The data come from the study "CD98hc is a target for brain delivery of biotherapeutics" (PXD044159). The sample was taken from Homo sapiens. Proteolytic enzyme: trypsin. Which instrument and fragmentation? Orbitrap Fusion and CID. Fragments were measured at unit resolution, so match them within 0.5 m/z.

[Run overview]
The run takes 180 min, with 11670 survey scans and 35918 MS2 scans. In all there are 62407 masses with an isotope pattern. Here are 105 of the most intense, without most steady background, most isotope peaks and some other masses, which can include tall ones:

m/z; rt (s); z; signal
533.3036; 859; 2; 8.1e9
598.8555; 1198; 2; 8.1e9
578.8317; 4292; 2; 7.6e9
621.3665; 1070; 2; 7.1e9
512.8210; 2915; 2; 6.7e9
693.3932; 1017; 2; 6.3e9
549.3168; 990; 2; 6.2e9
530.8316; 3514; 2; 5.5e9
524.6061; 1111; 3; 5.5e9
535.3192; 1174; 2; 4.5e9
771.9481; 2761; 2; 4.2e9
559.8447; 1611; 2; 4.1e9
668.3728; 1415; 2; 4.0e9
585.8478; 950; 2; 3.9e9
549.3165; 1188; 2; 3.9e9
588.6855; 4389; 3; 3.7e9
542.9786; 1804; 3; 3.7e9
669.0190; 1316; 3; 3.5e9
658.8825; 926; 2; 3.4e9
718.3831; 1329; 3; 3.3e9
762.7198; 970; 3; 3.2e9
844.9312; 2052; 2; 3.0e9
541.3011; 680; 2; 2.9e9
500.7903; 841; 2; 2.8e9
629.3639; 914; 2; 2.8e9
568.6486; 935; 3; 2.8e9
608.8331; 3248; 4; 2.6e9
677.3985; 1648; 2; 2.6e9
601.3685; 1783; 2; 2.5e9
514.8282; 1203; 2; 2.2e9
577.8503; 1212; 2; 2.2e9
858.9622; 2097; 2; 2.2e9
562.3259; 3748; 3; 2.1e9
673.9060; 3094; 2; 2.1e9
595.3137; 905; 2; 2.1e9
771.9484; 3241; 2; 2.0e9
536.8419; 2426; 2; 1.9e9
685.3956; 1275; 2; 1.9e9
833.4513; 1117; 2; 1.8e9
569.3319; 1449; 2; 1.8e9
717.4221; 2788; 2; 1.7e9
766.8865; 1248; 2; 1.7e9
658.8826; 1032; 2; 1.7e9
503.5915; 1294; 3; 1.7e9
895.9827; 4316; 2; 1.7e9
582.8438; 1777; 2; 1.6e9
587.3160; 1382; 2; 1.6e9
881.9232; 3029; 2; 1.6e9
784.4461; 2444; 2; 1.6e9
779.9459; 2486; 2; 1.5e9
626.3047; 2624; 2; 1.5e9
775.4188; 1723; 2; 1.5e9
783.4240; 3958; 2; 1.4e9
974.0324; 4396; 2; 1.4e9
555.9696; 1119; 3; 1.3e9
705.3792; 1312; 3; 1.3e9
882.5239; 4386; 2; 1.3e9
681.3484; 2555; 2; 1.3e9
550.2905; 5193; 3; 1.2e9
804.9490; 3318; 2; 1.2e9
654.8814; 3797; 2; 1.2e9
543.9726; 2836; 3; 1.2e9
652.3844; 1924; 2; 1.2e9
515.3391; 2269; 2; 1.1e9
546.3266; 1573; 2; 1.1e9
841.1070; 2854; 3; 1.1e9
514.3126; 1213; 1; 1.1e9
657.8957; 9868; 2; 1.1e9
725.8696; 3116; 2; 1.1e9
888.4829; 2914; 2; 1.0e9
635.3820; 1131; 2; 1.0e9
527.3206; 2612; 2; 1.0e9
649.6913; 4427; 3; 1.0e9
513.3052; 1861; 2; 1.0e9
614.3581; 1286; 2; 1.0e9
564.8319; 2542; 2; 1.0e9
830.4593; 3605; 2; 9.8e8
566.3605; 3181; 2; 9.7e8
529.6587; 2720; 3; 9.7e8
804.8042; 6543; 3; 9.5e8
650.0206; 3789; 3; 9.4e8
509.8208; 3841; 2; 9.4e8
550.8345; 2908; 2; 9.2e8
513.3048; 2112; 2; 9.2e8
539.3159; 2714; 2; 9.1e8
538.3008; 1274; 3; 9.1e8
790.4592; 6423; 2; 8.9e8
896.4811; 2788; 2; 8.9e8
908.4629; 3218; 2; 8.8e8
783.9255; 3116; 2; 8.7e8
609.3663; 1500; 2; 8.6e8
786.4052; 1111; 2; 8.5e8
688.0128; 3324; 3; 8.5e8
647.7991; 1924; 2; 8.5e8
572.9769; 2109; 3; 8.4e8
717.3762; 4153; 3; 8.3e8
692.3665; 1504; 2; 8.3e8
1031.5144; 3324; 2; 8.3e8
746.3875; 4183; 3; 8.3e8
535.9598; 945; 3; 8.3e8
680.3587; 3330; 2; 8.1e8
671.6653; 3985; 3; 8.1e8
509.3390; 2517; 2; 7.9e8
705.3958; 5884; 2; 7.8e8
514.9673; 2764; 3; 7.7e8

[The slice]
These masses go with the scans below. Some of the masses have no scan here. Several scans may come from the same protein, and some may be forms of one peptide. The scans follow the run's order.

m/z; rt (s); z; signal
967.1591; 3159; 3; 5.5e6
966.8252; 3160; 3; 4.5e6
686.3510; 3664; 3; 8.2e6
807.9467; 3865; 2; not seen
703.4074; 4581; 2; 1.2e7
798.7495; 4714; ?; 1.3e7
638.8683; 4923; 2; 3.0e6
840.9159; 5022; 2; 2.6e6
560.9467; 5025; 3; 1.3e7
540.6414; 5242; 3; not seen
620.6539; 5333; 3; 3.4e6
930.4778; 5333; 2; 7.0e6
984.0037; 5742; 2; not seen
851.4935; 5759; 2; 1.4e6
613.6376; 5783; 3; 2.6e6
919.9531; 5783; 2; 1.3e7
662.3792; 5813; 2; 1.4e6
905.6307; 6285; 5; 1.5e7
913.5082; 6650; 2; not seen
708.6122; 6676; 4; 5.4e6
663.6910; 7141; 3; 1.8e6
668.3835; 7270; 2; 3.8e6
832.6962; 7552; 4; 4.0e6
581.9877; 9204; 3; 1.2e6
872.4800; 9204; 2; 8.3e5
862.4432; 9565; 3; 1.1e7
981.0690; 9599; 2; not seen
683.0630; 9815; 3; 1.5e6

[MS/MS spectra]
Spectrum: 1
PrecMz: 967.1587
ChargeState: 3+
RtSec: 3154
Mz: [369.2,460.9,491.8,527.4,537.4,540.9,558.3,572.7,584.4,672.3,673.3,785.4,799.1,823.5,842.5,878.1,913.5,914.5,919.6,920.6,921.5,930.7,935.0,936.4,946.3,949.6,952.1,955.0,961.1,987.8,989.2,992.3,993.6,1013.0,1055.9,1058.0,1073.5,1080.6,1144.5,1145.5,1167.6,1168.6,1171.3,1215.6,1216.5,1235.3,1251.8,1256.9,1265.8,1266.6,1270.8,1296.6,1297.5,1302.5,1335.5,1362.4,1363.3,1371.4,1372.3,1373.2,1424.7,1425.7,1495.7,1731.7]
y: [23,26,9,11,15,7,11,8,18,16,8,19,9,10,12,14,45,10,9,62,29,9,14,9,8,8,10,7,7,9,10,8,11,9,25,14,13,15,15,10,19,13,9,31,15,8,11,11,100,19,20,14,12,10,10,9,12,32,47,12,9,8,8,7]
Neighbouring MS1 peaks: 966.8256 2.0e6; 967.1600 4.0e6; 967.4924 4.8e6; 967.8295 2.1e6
Labelled peaks: 1265.8 (b19++); 920.6 (y6); 913.5 (b6 or y15++); 1215.6 (b9); 921.5 (y6 isotope); 460.9 (y6++); 369.2 (y3); 1270.8 (y21++); 785.4 (b5); 1167.6 (y8); 584.4 (y8++); 672.3 (b4); 1144.5 (b8); 537.4 (b7++); 1216.5 (b9 isotope); 1080.6 (y7); 878.1 (y14++); 1296.6 (y9); 1073.5 (b7); 1168.6 (y8 isotope); 842.5 (y13++); 1297.5 (y9 isotope); 993.6 (y16++); 558.3 (b3); 1145.5 (b8 isotope); 823.5 (y5); 1302.5 (b10); 1171.3 (y19++); 799.1 (y12++); 1424.7 (y10); 1235.3 (y20++); 673.3 (b4 isotope); 1495.7 (y11); 1425.7 (y10 isotope); 540.9 (y7++); 961.1 (parent-H2O+++); 1731.7 (b14)
Match: (+229.16)-EAQNLQC(+57.02)AASTAQESC(+57.02)PPK(+229.16)PPR selected as M+1
ID confidence: confident, 99%

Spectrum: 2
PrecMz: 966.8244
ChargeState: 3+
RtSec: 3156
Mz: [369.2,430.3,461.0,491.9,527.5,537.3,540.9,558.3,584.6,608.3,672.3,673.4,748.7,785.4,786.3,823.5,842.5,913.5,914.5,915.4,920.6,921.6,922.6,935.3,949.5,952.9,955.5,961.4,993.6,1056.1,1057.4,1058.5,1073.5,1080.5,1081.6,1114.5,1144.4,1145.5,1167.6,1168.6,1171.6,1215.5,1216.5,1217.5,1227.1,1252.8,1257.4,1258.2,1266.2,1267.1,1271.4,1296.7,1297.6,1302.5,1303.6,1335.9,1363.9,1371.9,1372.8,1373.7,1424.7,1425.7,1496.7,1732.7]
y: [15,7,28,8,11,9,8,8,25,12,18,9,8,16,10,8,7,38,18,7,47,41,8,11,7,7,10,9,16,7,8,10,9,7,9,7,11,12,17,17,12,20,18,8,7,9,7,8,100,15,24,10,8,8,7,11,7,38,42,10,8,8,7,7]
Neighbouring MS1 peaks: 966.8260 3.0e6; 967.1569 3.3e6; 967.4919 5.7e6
Labelled peaks: 920.6 (y6); 913.5 (y15++ or b6); 461.0 (y6++); 1215.5 (b9); 672.3 (b4); 1216.5 (b9 isotope); 1167.6 (y8); 785.4 (b5); 993.6 (y16++); 369.2 (y3); 608.3 (b9++); 786.3 (b5 isotope); 1296.7 (y9); 537.3 (b7++); 673.4 (b4 isotope); 1073.5 (b7); 1297.6 (y9 isotope); 558.3 (b3); 1424.7 (y10); 1302.5 (b10); 1057.4 (y17++); 823.5 (y5); 1425.7 (y10 isotope); 540.9 (y7++); 748.7 (y11++); 842.5 (y13++); 1080.5 (y7); 1114.5 (y18++); 1303.6 (b10 isotope); 430.3 (b2)
Match: (+229.16)-EAQNLQC(+57.02)AASTAQESC(+57.02)PPK(+229.16)PPR
ID confidence: confident, 99%

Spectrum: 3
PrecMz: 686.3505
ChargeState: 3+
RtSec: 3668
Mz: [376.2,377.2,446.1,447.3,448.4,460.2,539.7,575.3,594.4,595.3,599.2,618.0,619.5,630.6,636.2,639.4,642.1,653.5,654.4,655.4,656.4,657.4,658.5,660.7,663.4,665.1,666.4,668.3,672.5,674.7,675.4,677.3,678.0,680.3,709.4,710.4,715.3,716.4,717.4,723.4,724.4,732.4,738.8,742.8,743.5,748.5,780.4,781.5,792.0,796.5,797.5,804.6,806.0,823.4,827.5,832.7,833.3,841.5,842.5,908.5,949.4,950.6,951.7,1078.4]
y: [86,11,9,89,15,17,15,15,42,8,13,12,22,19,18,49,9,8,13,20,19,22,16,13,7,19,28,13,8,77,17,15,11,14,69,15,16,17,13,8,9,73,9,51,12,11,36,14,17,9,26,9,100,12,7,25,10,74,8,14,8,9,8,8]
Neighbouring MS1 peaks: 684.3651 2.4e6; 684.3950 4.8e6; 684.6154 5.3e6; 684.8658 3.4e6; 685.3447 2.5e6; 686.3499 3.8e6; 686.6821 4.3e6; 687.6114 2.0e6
Labelled peaks: 806.0 (b15++); 447.3 (y2); 376.2 (y1); 674.7 (b13++); 841.5 (b16++); 732.4 (b14++); 709.4 (y4); 639.4 (b12++); 594.4 (y3); 780.4 (y5); 636.2 (b6); 539.7 (b10++); 448.4 (y2 isotope); 575.3 (b11++); 710.4 (y4 isotope); 908.5 (y6); 781.5 (y5 isotope); 654.4 (y10++); 377.2 (y1 isotope); 804.6 (y12++); 1078.4 (b10); 949.4 (b9); 723.4 (b14-H2O++); 595.3 (y3 isotope)
Match: AHAAVWNAQEAQADFAK(+229.16)
ID confidence: confident, 99%

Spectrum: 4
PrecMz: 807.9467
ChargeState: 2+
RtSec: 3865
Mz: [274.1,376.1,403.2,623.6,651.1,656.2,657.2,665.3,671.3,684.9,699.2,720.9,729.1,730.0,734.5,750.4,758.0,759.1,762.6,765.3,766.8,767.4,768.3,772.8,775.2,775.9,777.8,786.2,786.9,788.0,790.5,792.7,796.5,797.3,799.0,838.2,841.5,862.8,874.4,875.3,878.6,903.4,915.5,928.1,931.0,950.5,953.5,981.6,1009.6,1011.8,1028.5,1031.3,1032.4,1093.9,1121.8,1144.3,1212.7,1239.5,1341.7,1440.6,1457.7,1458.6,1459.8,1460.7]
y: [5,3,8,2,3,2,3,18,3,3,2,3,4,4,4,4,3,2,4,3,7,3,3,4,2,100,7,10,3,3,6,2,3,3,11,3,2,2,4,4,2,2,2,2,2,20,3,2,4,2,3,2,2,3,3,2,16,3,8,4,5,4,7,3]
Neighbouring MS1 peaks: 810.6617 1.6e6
Labelled peaks: 950.5 (b4); 665.3 (y5); 1212.7 (b6); 799.0 (parent-H2O++); 1341.7 (b7); 403.2 (y3); 274.1 (y2); 734.5 (b2); 1440.6 (b8); 1028.5 (y8)
Match: (+229.16)-K(+229.16)FTDFDEVR
ID confidence: confident, 98%

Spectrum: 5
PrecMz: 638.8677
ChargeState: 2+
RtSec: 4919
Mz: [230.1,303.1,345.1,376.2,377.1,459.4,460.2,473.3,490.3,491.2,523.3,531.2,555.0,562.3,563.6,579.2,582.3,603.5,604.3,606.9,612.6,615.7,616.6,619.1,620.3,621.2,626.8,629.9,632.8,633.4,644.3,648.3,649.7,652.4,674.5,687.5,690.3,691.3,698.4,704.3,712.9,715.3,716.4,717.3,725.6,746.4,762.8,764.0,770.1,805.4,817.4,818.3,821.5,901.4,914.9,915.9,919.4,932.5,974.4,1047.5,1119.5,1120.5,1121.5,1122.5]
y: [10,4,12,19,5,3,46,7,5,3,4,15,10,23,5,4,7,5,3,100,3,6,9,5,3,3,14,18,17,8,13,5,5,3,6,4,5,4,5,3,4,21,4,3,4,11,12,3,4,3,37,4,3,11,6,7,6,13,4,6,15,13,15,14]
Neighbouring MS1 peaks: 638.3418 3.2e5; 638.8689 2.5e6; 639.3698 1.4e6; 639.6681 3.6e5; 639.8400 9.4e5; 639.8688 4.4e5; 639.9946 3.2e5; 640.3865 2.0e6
Labelled peaks: 460.2 (b2); 817.4 (y5); 562.3 (y2); 715.3 (b5); 376.2 (y1); 629.9 (parent-H2O++); 531.2 (b3); 644.3 (b4); 932.5 (y6); 345.1 (b1); 901.4 (b6); 746.4 (y4); 633.4 (y3); 377.1 (y1 isotope); 716.4 (b5 isotope); 818.3 (y5 isotope)
Match: (+229.16)-DDALAWK(+229.16)
ID confidence: confident, 99%

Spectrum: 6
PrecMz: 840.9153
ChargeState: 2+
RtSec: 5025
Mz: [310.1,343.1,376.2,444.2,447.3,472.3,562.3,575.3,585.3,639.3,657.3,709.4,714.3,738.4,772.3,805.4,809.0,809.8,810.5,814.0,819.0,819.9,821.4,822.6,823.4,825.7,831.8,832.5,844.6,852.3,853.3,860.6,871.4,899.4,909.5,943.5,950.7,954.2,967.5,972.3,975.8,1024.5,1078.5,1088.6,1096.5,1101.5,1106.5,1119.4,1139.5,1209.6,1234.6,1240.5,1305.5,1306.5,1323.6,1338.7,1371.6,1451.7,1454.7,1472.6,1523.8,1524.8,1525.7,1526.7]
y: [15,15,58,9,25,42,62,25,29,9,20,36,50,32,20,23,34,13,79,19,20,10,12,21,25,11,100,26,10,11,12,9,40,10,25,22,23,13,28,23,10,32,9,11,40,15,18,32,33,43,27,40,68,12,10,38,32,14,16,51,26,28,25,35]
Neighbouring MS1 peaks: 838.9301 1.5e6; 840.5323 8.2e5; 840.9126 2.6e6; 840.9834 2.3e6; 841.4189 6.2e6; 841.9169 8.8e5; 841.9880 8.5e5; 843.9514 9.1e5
Labelled peaks: 831.8 (parent-H2O++); 810.5 (y4); 1305.5 (b11); 562.3 (y2); 376.2 (y1); 1472.6 (y10); 871.4 (b8); 1240.5 (y8); 709.4 (y3); 1139.5 (y7); 1119.4 (b10); 1371.6 (y9); 1024.5 (y6); 909.5 (y5); 972.3 (b9); 805.4 (y11++); 772.3 (b7); 657.3 (b6); 1454.7 (y10-H2O); 310.1 (b3); 1101.5 (b10-H2O); 1306.5 (b11 isotope); 853.3 (b8-H2O); 639.3 (b6-H2O)
Match: AHTMTDDVTFWK(+229.16)
ID confidence: confident, 99%

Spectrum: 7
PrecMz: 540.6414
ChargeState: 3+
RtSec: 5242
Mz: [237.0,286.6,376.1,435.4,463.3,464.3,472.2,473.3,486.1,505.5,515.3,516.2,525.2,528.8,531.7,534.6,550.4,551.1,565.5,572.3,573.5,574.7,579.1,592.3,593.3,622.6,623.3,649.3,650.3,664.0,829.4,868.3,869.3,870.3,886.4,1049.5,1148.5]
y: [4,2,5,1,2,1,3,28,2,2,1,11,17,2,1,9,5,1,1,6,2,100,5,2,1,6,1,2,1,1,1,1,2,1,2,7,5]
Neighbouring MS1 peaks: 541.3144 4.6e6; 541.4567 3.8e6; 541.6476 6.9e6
Labelled peaks: 574.7 (b11++); 473.3 (y2); 525.2 (y7++ or b10++); 534.6 (parent-H2O+++); 622.6 (b12++); 376.1 (y1); 237.0 (y2++)
Match: (+229.16)-GGGGGGALEYVPK(+229.16)
ID confidence: leaning, 75%
Close rivals: (+229.16)-SIYYITGESK(+229.16) selected as M+1 [doubtful, 10%]
More than one sequence is compatible with the scan.

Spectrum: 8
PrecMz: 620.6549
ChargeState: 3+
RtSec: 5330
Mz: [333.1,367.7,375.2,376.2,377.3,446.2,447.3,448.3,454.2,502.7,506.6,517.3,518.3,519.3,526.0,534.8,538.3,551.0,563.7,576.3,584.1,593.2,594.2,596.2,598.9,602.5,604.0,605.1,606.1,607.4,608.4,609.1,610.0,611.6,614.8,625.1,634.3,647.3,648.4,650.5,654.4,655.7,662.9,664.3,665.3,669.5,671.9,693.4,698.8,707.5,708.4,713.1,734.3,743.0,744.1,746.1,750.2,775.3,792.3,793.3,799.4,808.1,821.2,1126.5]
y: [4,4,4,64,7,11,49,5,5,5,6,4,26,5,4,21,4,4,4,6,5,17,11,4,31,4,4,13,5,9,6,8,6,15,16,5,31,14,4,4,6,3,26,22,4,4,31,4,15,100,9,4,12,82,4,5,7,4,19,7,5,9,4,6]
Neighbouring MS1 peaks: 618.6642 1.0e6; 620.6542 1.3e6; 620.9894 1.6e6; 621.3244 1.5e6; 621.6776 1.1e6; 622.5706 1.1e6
Labelled peaks: 707.5 (b13++); 743.0 (b14++); 376.2 (y1); 447.3 (y2); 671.9 (b12++); 598.9 (y9++); 634.3 (y10++); 518.3 (y3); 662.9 (b12-H2O++); 664.3 (b6); 534.8 (y8++); 792.3 (b7); 593.2 (b5); 614.8 (parent-H2O+++); 647.3 (y4); 734.3 (y5 or b14-H2O++); 446.2 (b4); 607.4 (b11++); 377.3 (y1 isotope); 793.3 (b7 isotope); 1126.5 (b10); 576.3 (b5-NH3); 519.3 (y3 isotope); 448.3 (y2 isotope); 333.1 (b3); 367.7 (y5++); 648.4 (y4 isotope); 665.3 (b6 isotope)
Match: FNALFAQGNYSEAAK(+229.16)
ID confidence: confident, 99%

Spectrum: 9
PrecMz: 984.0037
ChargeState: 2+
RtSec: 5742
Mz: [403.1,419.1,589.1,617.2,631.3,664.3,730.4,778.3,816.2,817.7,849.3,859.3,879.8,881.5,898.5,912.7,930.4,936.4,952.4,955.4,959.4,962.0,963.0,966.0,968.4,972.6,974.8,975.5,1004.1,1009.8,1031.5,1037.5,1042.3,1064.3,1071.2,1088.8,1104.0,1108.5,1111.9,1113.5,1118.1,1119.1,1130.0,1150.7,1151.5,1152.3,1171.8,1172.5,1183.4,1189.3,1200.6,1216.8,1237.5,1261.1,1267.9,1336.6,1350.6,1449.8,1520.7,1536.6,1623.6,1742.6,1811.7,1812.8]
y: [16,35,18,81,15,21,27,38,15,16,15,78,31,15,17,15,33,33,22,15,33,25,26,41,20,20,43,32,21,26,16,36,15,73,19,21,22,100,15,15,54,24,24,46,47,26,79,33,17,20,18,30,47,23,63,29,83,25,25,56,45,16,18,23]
Labelled peaks: 1108.5 (y11); 1350.6 (y13); 617.2 (b4); 859.3 (b6); 1536.6 (y15); 1237.5 (y12); 1623.6 (y16); 974.8 (parent-H2O++); 778.3 (y7); 1037.5 (y10); 930.4 (b7); 936.4 (y9); 1336.6 (b11); 730.4 (b5); 1520.7 (b13); 1449.8 (b12); 589.1 (a4); 1031.5 (b8); 403.1 (a2); 849.3 (y8); 631.3 (y6)
Match: (+229.16)-NSGELEATSAFLASGQR
ID confidence: confident, 99%

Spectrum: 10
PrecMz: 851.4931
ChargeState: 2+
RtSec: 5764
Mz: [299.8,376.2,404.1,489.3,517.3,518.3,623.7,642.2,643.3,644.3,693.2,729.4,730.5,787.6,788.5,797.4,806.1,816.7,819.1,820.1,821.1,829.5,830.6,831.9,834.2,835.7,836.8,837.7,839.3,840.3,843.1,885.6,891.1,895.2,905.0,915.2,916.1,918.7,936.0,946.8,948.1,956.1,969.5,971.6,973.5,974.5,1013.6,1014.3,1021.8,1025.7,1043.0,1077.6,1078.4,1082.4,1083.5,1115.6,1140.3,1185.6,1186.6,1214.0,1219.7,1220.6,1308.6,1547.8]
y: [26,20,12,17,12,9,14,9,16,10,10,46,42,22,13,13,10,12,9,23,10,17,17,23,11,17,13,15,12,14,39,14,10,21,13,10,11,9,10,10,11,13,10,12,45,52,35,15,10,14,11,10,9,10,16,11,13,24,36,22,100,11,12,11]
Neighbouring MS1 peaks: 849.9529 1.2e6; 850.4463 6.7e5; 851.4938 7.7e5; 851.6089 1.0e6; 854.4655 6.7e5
Labelled peaks: 729.4 (b5); 973.5 (y7); 1185.6 (y9); 787.6 (y5); 376.2 (y1 or a2); 489.3 (y2 or a3); 788.5 (y5 isotope); 517.3 (b3); 404.1 (b2); 1308.6 (b11-H2O)
Match: (+229.16)-SSLPN(+0.98)GEGLQLK(+229.16)
ID confidence: confident, 99%

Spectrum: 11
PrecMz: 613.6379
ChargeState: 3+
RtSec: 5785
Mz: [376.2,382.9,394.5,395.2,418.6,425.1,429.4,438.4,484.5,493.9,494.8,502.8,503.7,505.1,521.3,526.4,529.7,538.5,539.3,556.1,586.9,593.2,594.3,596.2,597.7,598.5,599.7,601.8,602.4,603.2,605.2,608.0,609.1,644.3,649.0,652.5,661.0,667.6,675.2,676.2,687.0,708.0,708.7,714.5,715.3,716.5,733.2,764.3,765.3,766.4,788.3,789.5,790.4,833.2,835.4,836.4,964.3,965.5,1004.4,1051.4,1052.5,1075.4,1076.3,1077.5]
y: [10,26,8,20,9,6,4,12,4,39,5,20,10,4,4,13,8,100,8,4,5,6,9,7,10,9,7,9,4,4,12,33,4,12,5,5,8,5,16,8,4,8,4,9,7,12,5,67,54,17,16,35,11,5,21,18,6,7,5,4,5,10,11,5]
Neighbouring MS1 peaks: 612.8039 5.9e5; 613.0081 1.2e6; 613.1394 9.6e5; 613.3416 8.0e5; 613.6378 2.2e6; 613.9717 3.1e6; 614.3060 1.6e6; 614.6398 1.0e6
Labelled peaks: 538.5 (b8++); 764.3 (y6); 493.9 (b7-H2O++); 789.5 (b12++); 382.9 (y6++); 835.4 (y7); 502.8 (b7++); 788.3 (b5); 675.2 (b4); 526.4 (y9++); 1075.4 (b8); 418.6 (y7++); 676.2 (b4 isotope); 425.1 (y3); 964.3 (y8); 1004.4 (b7); 1051.4 (y9)
Match: (+229.16)-MC(+57.02)PGLSEAPELYSR
ID confidence: confident, 99%

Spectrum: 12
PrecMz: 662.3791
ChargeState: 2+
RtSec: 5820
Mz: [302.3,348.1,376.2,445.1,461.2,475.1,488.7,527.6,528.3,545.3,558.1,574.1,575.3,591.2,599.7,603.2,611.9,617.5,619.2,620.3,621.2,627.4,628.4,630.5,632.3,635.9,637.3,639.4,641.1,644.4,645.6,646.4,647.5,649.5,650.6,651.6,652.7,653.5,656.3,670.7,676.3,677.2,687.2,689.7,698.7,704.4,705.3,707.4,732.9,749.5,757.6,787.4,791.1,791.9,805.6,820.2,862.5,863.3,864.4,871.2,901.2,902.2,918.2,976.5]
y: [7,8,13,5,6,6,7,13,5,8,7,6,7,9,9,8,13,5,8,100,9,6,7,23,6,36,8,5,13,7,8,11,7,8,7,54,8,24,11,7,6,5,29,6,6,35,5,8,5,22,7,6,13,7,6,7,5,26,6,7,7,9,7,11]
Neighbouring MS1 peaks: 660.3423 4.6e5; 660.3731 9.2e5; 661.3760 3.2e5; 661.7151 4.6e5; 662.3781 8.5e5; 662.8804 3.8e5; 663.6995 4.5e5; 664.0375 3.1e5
Labelled peaks: 620.3 (y3); 704.4 (b6); 687.2 (b6-NH3); 863.3 (y5); 653.5 (parent-H2O++); 749.5 (y4); 376.2 (y1); 976.5 (y6); 621.2 (y3 isotope); 545.3 (y7++); 348.1 (b3); 575.3 (b5); 676.3 (a6); 864.4 (y5 isotope); 461.2 (b4); 705.3 (b6 isotope)
Match: YAILNEPFK(+229.16)
ID confidence: confident, 99%

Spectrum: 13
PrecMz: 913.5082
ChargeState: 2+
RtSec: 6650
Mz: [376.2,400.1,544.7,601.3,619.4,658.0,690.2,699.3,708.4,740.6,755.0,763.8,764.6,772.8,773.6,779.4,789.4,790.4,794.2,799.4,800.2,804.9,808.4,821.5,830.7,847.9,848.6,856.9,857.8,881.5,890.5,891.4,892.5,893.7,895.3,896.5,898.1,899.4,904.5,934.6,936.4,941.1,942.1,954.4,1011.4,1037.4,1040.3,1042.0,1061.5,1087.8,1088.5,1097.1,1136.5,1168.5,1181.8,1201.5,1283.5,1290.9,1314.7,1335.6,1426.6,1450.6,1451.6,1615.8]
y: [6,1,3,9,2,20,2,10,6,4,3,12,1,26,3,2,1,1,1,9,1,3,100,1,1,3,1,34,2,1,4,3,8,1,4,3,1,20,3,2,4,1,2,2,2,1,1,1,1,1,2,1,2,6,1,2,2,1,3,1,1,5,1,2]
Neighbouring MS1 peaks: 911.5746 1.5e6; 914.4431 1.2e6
Labelled peaks: 699.3 (y11++); 601.3 (y4-H2O); 376.2 (y1); 1168.5 (y9); 1450.6 (b12); 890.5 (y7); 936.4 (b6); 891.4 (y7 isotope); 904.5 (parent-H2O++); 619.4 (y4); 690.2 (y5); 1136.5 (b8); 1335.6 (b11); 1451.6 (b12 isotope)
Match: (+229.16)-SLLDYDTVAGADK(+229.16)
ID confidence: fairly confident, 90%

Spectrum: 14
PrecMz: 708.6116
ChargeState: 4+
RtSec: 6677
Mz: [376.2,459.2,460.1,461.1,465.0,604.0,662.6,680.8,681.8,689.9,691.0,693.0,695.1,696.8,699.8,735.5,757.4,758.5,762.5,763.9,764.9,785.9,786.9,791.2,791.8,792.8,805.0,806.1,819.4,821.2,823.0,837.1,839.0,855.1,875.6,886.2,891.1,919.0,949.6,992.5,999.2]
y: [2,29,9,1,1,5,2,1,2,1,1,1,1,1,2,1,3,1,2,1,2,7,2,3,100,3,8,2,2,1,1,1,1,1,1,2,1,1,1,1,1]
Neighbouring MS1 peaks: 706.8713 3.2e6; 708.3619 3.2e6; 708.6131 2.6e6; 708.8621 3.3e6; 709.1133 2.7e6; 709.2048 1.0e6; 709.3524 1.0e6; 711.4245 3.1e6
Labelled peaks: 791.8 (y17+++); 459.2 (b2); 460.1 (b2 isotope)
Match: (+229.16)-NDPHLC(+57.02)DFIETHYLNEQVK(+229.16) selected as M+1
ID confidence: fairly confident, 85%

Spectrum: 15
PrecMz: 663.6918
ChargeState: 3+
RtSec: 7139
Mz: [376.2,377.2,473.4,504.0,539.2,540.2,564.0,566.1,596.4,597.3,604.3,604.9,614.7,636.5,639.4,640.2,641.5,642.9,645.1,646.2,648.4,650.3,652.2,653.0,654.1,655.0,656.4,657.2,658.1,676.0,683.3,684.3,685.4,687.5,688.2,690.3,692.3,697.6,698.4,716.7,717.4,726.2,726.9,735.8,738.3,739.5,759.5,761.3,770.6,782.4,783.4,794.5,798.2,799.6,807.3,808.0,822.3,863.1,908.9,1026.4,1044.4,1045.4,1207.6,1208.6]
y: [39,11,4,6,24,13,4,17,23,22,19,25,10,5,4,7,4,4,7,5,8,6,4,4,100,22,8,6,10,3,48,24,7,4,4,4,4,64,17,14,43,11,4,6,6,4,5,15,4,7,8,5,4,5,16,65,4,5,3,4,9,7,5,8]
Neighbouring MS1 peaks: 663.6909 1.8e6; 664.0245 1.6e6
Labelled peaks: 654.1 (b10++); 697.6 (b11++); 683.3 (y4); 717.4 (y11++); 376.2 (y1); 539.2 (y2); 684.3 (y4 isotope); 596.4 (y3); 604.3 (b9++); 807.3 (b13++); 726.2 (b12++); 377.2 (y1 isotope); 1044.4 (b8); 656.4 (b4); 1045.4 (b8 isotope); 782.4 (y5); 1207.6 (b9); 1026.4 (b8-H2O)
Match: (+229.16)-VDLVDESGYVSGYK(+229.16)
ID confidence: confident, 99%

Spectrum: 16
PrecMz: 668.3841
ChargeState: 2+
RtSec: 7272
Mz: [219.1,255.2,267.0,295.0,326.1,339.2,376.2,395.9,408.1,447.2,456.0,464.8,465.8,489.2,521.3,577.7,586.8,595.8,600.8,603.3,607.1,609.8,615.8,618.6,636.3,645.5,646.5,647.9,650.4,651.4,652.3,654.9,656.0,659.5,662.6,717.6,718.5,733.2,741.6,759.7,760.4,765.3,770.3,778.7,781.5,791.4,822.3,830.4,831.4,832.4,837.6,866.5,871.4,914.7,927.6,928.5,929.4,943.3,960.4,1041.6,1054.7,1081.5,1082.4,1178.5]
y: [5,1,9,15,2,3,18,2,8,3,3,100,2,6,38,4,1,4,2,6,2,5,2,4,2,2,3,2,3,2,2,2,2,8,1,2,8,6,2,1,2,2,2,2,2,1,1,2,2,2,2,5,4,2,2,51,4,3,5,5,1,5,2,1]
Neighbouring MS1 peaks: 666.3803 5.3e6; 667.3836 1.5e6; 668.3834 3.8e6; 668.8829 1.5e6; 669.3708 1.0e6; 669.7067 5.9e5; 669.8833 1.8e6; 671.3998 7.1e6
Labelled peaks: 464.8 (y6++); 928.5 (y6); 521.3 (y7++); 376.2 (y1); 295.0 (b2); 267.0 (a2); 659.5 (parent-H2O++); 408.1 (b3); 718.5 (y4); 489.2 (y2); 603.3 (y3); 733.2 (b6); 960.4 (b8); 1041.6 (y7); 577.7 (y8-H2O++); 929.4 (y6 isotope); 943.3 (b8-NH3)
Match: YMLPLDNLK(+229.16)
ID confidence: confident, 99%

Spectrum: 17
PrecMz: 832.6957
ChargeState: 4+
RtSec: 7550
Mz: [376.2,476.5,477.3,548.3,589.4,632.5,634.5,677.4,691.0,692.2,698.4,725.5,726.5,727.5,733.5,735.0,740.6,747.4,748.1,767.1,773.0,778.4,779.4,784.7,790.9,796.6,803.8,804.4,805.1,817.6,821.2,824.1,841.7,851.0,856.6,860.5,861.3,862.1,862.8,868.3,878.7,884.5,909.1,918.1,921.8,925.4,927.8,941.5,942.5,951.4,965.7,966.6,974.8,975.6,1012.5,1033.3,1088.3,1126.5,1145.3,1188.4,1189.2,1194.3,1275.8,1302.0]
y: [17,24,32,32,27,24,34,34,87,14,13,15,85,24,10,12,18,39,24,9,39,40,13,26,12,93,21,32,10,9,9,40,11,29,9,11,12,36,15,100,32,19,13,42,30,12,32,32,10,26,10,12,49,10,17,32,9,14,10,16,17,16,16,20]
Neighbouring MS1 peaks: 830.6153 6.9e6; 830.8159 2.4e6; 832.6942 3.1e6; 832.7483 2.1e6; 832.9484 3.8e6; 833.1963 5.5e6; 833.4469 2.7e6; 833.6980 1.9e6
Labelled peaks: 868.3 (y21+++); 796.6 (b19+++); 691.0 (b10++); 726.5 (b4); 974.8 (y15++); 918.1 (y14++); 778.4 (y5); 773.0 (b18+++); 747.4 (b11++); 677.4 (y4); 634.5 (b9++); 927.8 (b22+++); 477.3 (y2); 548.3 (y3); 1033.3 (b16++); 941.5 (y6); 589.4 (b3); 632.5 (y9++); 727.5 (b4 isotope); 740.6 (y11++); 376.2 (y1); 1012.5 (y7); 1275.8 (b20++); 1188.4 (y19++); 1194.3 (b19++); 1126.5 (y8); 698.4 (a4); 779.4 (y5 isotope); 861.3 (y13++); 735.0 (b17+++); 860.5 (b13++); 942.5 (y6 isotope); 1145.3 (y18++); 1088.3 (y17++)
Match: (+229.16)-FVIHPESNNLIIIETDHNAYTEATK(+229.16)
ID confidence: confident, 99%

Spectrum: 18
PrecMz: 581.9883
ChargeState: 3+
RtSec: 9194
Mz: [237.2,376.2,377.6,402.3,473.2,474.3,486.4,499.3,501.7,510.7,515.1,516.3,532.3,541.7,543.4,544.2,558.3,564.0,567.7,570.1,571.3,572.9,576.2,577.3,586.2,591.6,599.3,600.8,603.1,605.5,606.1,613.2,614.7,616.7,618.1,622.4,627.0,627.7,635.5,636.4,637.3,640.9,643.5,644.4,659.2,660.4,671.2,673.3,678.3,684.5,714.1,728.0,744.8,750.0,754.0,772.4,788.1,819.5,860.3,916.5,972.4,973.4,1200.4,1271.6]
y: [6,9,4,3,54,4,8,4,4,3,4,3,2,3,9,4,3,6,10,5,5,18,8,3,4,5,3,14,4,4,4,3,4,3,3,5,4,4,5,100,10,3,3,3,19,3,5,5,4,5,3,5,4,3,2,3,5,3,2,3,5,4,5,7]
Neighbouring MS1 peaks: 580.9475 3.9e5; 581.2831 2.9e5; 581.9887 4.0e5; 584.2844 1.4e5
Labelled peaks: 636.4 (b11++); 473.2 (y2); 659.2 (y4); 600.8 (b10++); 543.4 (b9++); 376.2 (y1); 576.2 (parent-H2O+++); 1271.6 (b11); 673.3 (b6); 972.4 (b8); 1200.4 (b10); 474.3 (y2 isotope); 772.4 (y5); 558.3 (b5)
Match: NQTLTDWLLDAPK(+229.16)
ID confidence: confident, 99%

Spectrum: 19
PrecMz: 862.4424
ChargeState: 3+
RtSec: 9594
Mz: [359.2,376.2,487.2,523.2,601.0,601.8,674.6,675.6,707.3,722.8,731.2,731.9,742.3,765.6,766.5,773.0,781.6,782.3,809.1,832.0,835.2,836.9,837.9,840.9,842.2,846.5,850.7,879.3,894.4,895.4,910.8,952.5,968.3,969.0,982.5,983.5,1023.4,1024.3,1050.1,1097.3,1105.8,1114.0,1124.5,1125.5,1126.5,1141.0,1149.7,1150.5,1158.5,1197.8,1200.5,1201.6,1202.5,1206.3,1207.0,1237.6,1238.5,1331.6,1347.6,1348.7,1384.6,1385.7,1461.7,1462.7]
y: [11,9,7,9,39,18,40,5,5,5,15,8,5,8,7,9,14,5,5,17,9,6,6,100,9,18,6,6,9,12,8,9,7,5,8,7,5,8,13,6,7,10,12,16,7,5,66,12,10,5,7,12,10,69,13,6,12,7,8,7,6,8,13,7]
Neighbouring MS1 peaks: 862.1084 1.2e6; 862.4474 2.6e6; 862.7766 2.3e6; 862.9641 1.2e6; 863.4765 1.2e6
Labelled peaks: 1206.3 (b19++); 1149.7 (b18++); 674.6 (b10++); 846.5 (b13++); 731.2 (b11++); 1050.1 (b16++); 1461.7 (b11); 1201.6 (b9); 1124.5 (y9); 359.2 (y3); 1202.5 (b9 isotope); 1114.0 (b17++); 773.0 (b12-H2O++); 894.4 (y7); 910.8 (b14++ or y15-H2O++); 1331.6 (b10-NH3); 1462.7 (b11 isotope); 968.3 (b15++); 487.2 (y4); 1384.6 (y11); 1237.6 (y10); 1023.4 (y8)
Match: (+229.16)-SVN(+0.98)ESLNNLFITEEDYQALR
ID confidence: doubtful, 35%
Close rivals: (+229.16)-SVNESLN(+0.98)NLFITEEDYQALR [doubtful, 30%]; (+229.16)-SVNESLNN(+0.98)LFITEEDYQALR [doubtful, 20%]
Localization is not certain.

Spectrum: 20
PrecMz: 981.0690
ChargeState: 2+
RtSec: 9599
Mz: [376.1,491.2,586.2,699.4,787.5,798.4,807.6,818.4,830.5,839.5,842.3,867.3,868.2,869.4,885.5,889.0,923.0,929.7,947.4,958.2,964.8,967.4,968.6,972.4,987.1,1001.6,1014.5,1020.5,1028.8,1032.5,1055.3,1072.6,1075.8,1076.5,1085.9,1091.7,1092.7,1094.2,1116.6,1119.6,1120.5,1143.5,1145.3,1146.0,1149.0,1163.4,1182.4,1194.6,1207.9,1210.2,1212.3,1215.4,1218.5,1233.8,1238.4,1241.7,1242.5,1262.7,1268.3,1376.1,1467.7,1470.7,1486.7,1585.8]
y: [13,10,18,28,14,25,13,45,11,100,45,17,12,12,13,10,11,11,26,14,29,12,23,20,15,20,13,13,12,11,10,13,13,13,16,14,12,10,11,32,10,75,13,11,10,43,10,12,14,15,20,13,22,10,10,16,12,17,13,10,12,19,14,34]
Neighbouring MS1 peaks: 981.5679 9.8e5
Labelled peaks: 1143.5 (b9); 818.4 (y5); 1163.4 (y8); 1585.8 (b13); 699.4 (b5); 947.4 (y6); 798.4 (b6); 586.2 (b4); 1262.7 (y9); 867.3 (b7-H2O); 1486.7 (b12); 1076.5 (y7); 1014.5 (b8); 885.5 (b7); 376.1 (y1)
Match: (+229.16)-GIGELVSEEPFVVK(+229.16)
ID confidence: confident, 99%

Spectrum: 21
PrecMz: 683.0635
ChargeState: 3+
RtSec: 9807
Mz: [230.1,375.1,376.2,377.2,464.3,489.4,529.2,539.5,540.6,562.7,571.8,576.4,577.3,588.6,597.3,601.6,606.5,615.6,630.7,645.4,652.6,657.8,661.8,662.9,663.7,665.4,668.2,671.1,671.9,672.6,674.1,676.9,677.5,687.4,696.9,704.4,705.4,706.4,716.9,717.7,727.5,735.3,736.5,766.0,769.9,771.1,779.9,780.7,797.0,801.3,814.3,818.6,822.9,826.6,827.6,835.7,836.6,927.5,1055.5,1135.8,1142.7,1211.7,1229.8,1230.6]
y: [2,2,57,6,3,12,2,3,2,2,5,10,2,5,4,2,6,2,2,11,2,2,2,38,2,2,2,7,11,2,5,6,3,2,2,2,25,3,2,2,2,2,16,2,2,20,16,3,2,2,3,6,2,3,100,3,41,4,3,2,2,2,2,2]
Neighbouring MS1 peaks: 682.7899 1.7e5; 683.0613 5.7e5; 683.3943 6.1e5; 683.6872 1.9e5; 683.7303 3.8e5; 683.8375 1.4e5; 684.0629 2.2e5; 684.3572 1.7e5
Labelled peaks: 827.6 (b14-H2O++); 376.2 (y1); 836.6 (b14++); 662.9 (b11-H2O++); 705.4 (y4); 771.1 (b13-H2O++); 779.9 (b13++); 736.5 (b12++); 489.4 (y2); 671.9 (b11++); 576.4 (y3); 377.2 (y1 isotope); 818.6 (y5); 571.8 (b9++); 927.5 (b7); 706.4 (y4 isotope); 1055.5 (b8); 464.3 (b7++); 814.3 (b6); 577.3 (y3 isotope); 1211.7 (b10-H2O); 687.4 (y4-H2O); 1229.8 (b10); 1230.6 (b10 isotope)
Match: (+229.16)-GIELGDIQSSIESIK(+229.16)
ID confidence: confident, 99%

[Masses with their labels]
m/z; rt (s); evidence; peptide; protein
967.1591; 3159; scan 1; (+229.16)-EAQNLQC(+57.02)AASTAQESC(+57.02)PPK(+229.16)PPR selected as M+1; C2CD2
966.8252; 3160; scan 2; (+229.16)-EAQNLQC(+57.02)AASTAQESC(+57.02)PPK(+229.16)PPR; C2CD2
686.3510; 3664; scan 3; AHAAVWNAQEAQADFAK(+229.16); AIP
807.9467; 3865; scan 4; (+229.16)-K(+229.16)FTDFDEVR; DNM2 (or a close relative)
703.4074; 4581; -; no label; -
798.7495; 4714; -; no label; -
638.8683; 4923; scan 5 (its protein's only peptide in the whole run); (+229.16)-DDALAWK(+229.16); PLEKHB1 (or a close relative) (rests on one peptide)
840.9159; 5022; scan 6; AHTMTDDVTFWK(+229.16); CLTC
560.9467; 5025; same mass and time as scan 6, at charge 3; AHTMTDDVTFWK(+229.16); CLTC
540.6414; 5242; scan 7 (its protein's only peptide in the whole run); (+229.16)-GGGGGGALEYVPK(+229.16) (uncertain); REXO1, if the peptide is right (rests on one peptide)
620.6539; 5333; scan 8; FNALFAQGNYSEAAK(+229.16); CLTC
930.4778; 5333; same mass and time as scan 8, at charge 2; FNALFAQGNYSEAAK(+229.16); CLTC
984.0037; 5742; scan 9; (+229.16)-NSGELEATSAFLASGQR; TERF2IP
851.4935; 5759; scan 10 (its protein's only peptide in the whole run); (+229.16)-SSLPN(+0.98)GEGLQLK(+229.16); PPM1H (rests on one peptide)
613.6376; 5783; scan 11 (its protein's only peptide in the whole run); (+229.16)-MC(+57.02)PGLSEAPELYSR; MRGPRF (rests on one peptide)
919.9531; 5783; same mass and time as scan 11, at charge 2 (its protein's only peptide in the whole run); (+229.16)-MC(+57.02)PGLSEAPELYSR; MRGPRF (rests on one peptide)
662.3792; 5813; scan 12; YAILNEPFK(+229.16); CHD4
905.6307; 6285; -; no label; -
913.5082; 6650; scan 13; (+229.16)-SLLDYDTVAGADK(+229.16); SF3B3
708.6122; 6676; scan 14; (+229.16)-NDPHLC(+57.02)DFIETHYLNEQVK(+229.16) selected as M+1; FTH1
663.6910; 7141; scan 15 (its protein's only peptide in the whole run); (+229.16)-VDLVDESGYVSGYK(+229.16); TPPP (rests on one peptide)
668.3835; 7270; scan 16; YMLPLDNLK(+229.16); DNM2 (or a close relative)
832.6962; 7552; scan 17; (+229.16)-FVIHPESNNLIIIETDHNAYTEATK(+229.16); SF3B3
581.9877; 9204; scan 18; NQTLTDWLLDAPK(+229.16); SYNJ1
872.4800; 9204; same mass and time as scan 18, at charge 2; NQTLTDWLLDAPK(+229.16); SYNJ1
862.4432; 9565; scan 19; (+229.16)-SVN(+0.98)ESLNNLFITEEDYQALR (site uncertain); CLTC
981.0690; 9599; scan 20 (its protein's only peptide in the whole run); (+229.16)-GIGELVSEEPFVVK(+229.16); EXD2 (rests on one peptide)
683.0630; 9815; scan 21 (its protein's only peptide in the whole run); (+229.16)-GIELGDIQSSIESIK(+229.16); OSBPL8 (rests on one peptide)

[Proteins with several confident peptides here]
- Scans 4 and 16: 2 peptides of Dynamin-2 (DNM2, P50570). These scans cover residues 90-98 and 563-571 of its 870 residues. Each could also come from a close relative.
- Scans 6, 8 and 19: 3 peptides of Clathrin heavy chain 1 (CLTC, Q00610). These scans cover residues 101-112, 368-382 and 1462-1481 of its 1675 residues.
- Scans 13 and 17: 2 peptides of Splicing factor 3B subunit 3 (SF3B3, Q15393). These scans cover residues 788-812 and 1037-1049 of its 1217 residues.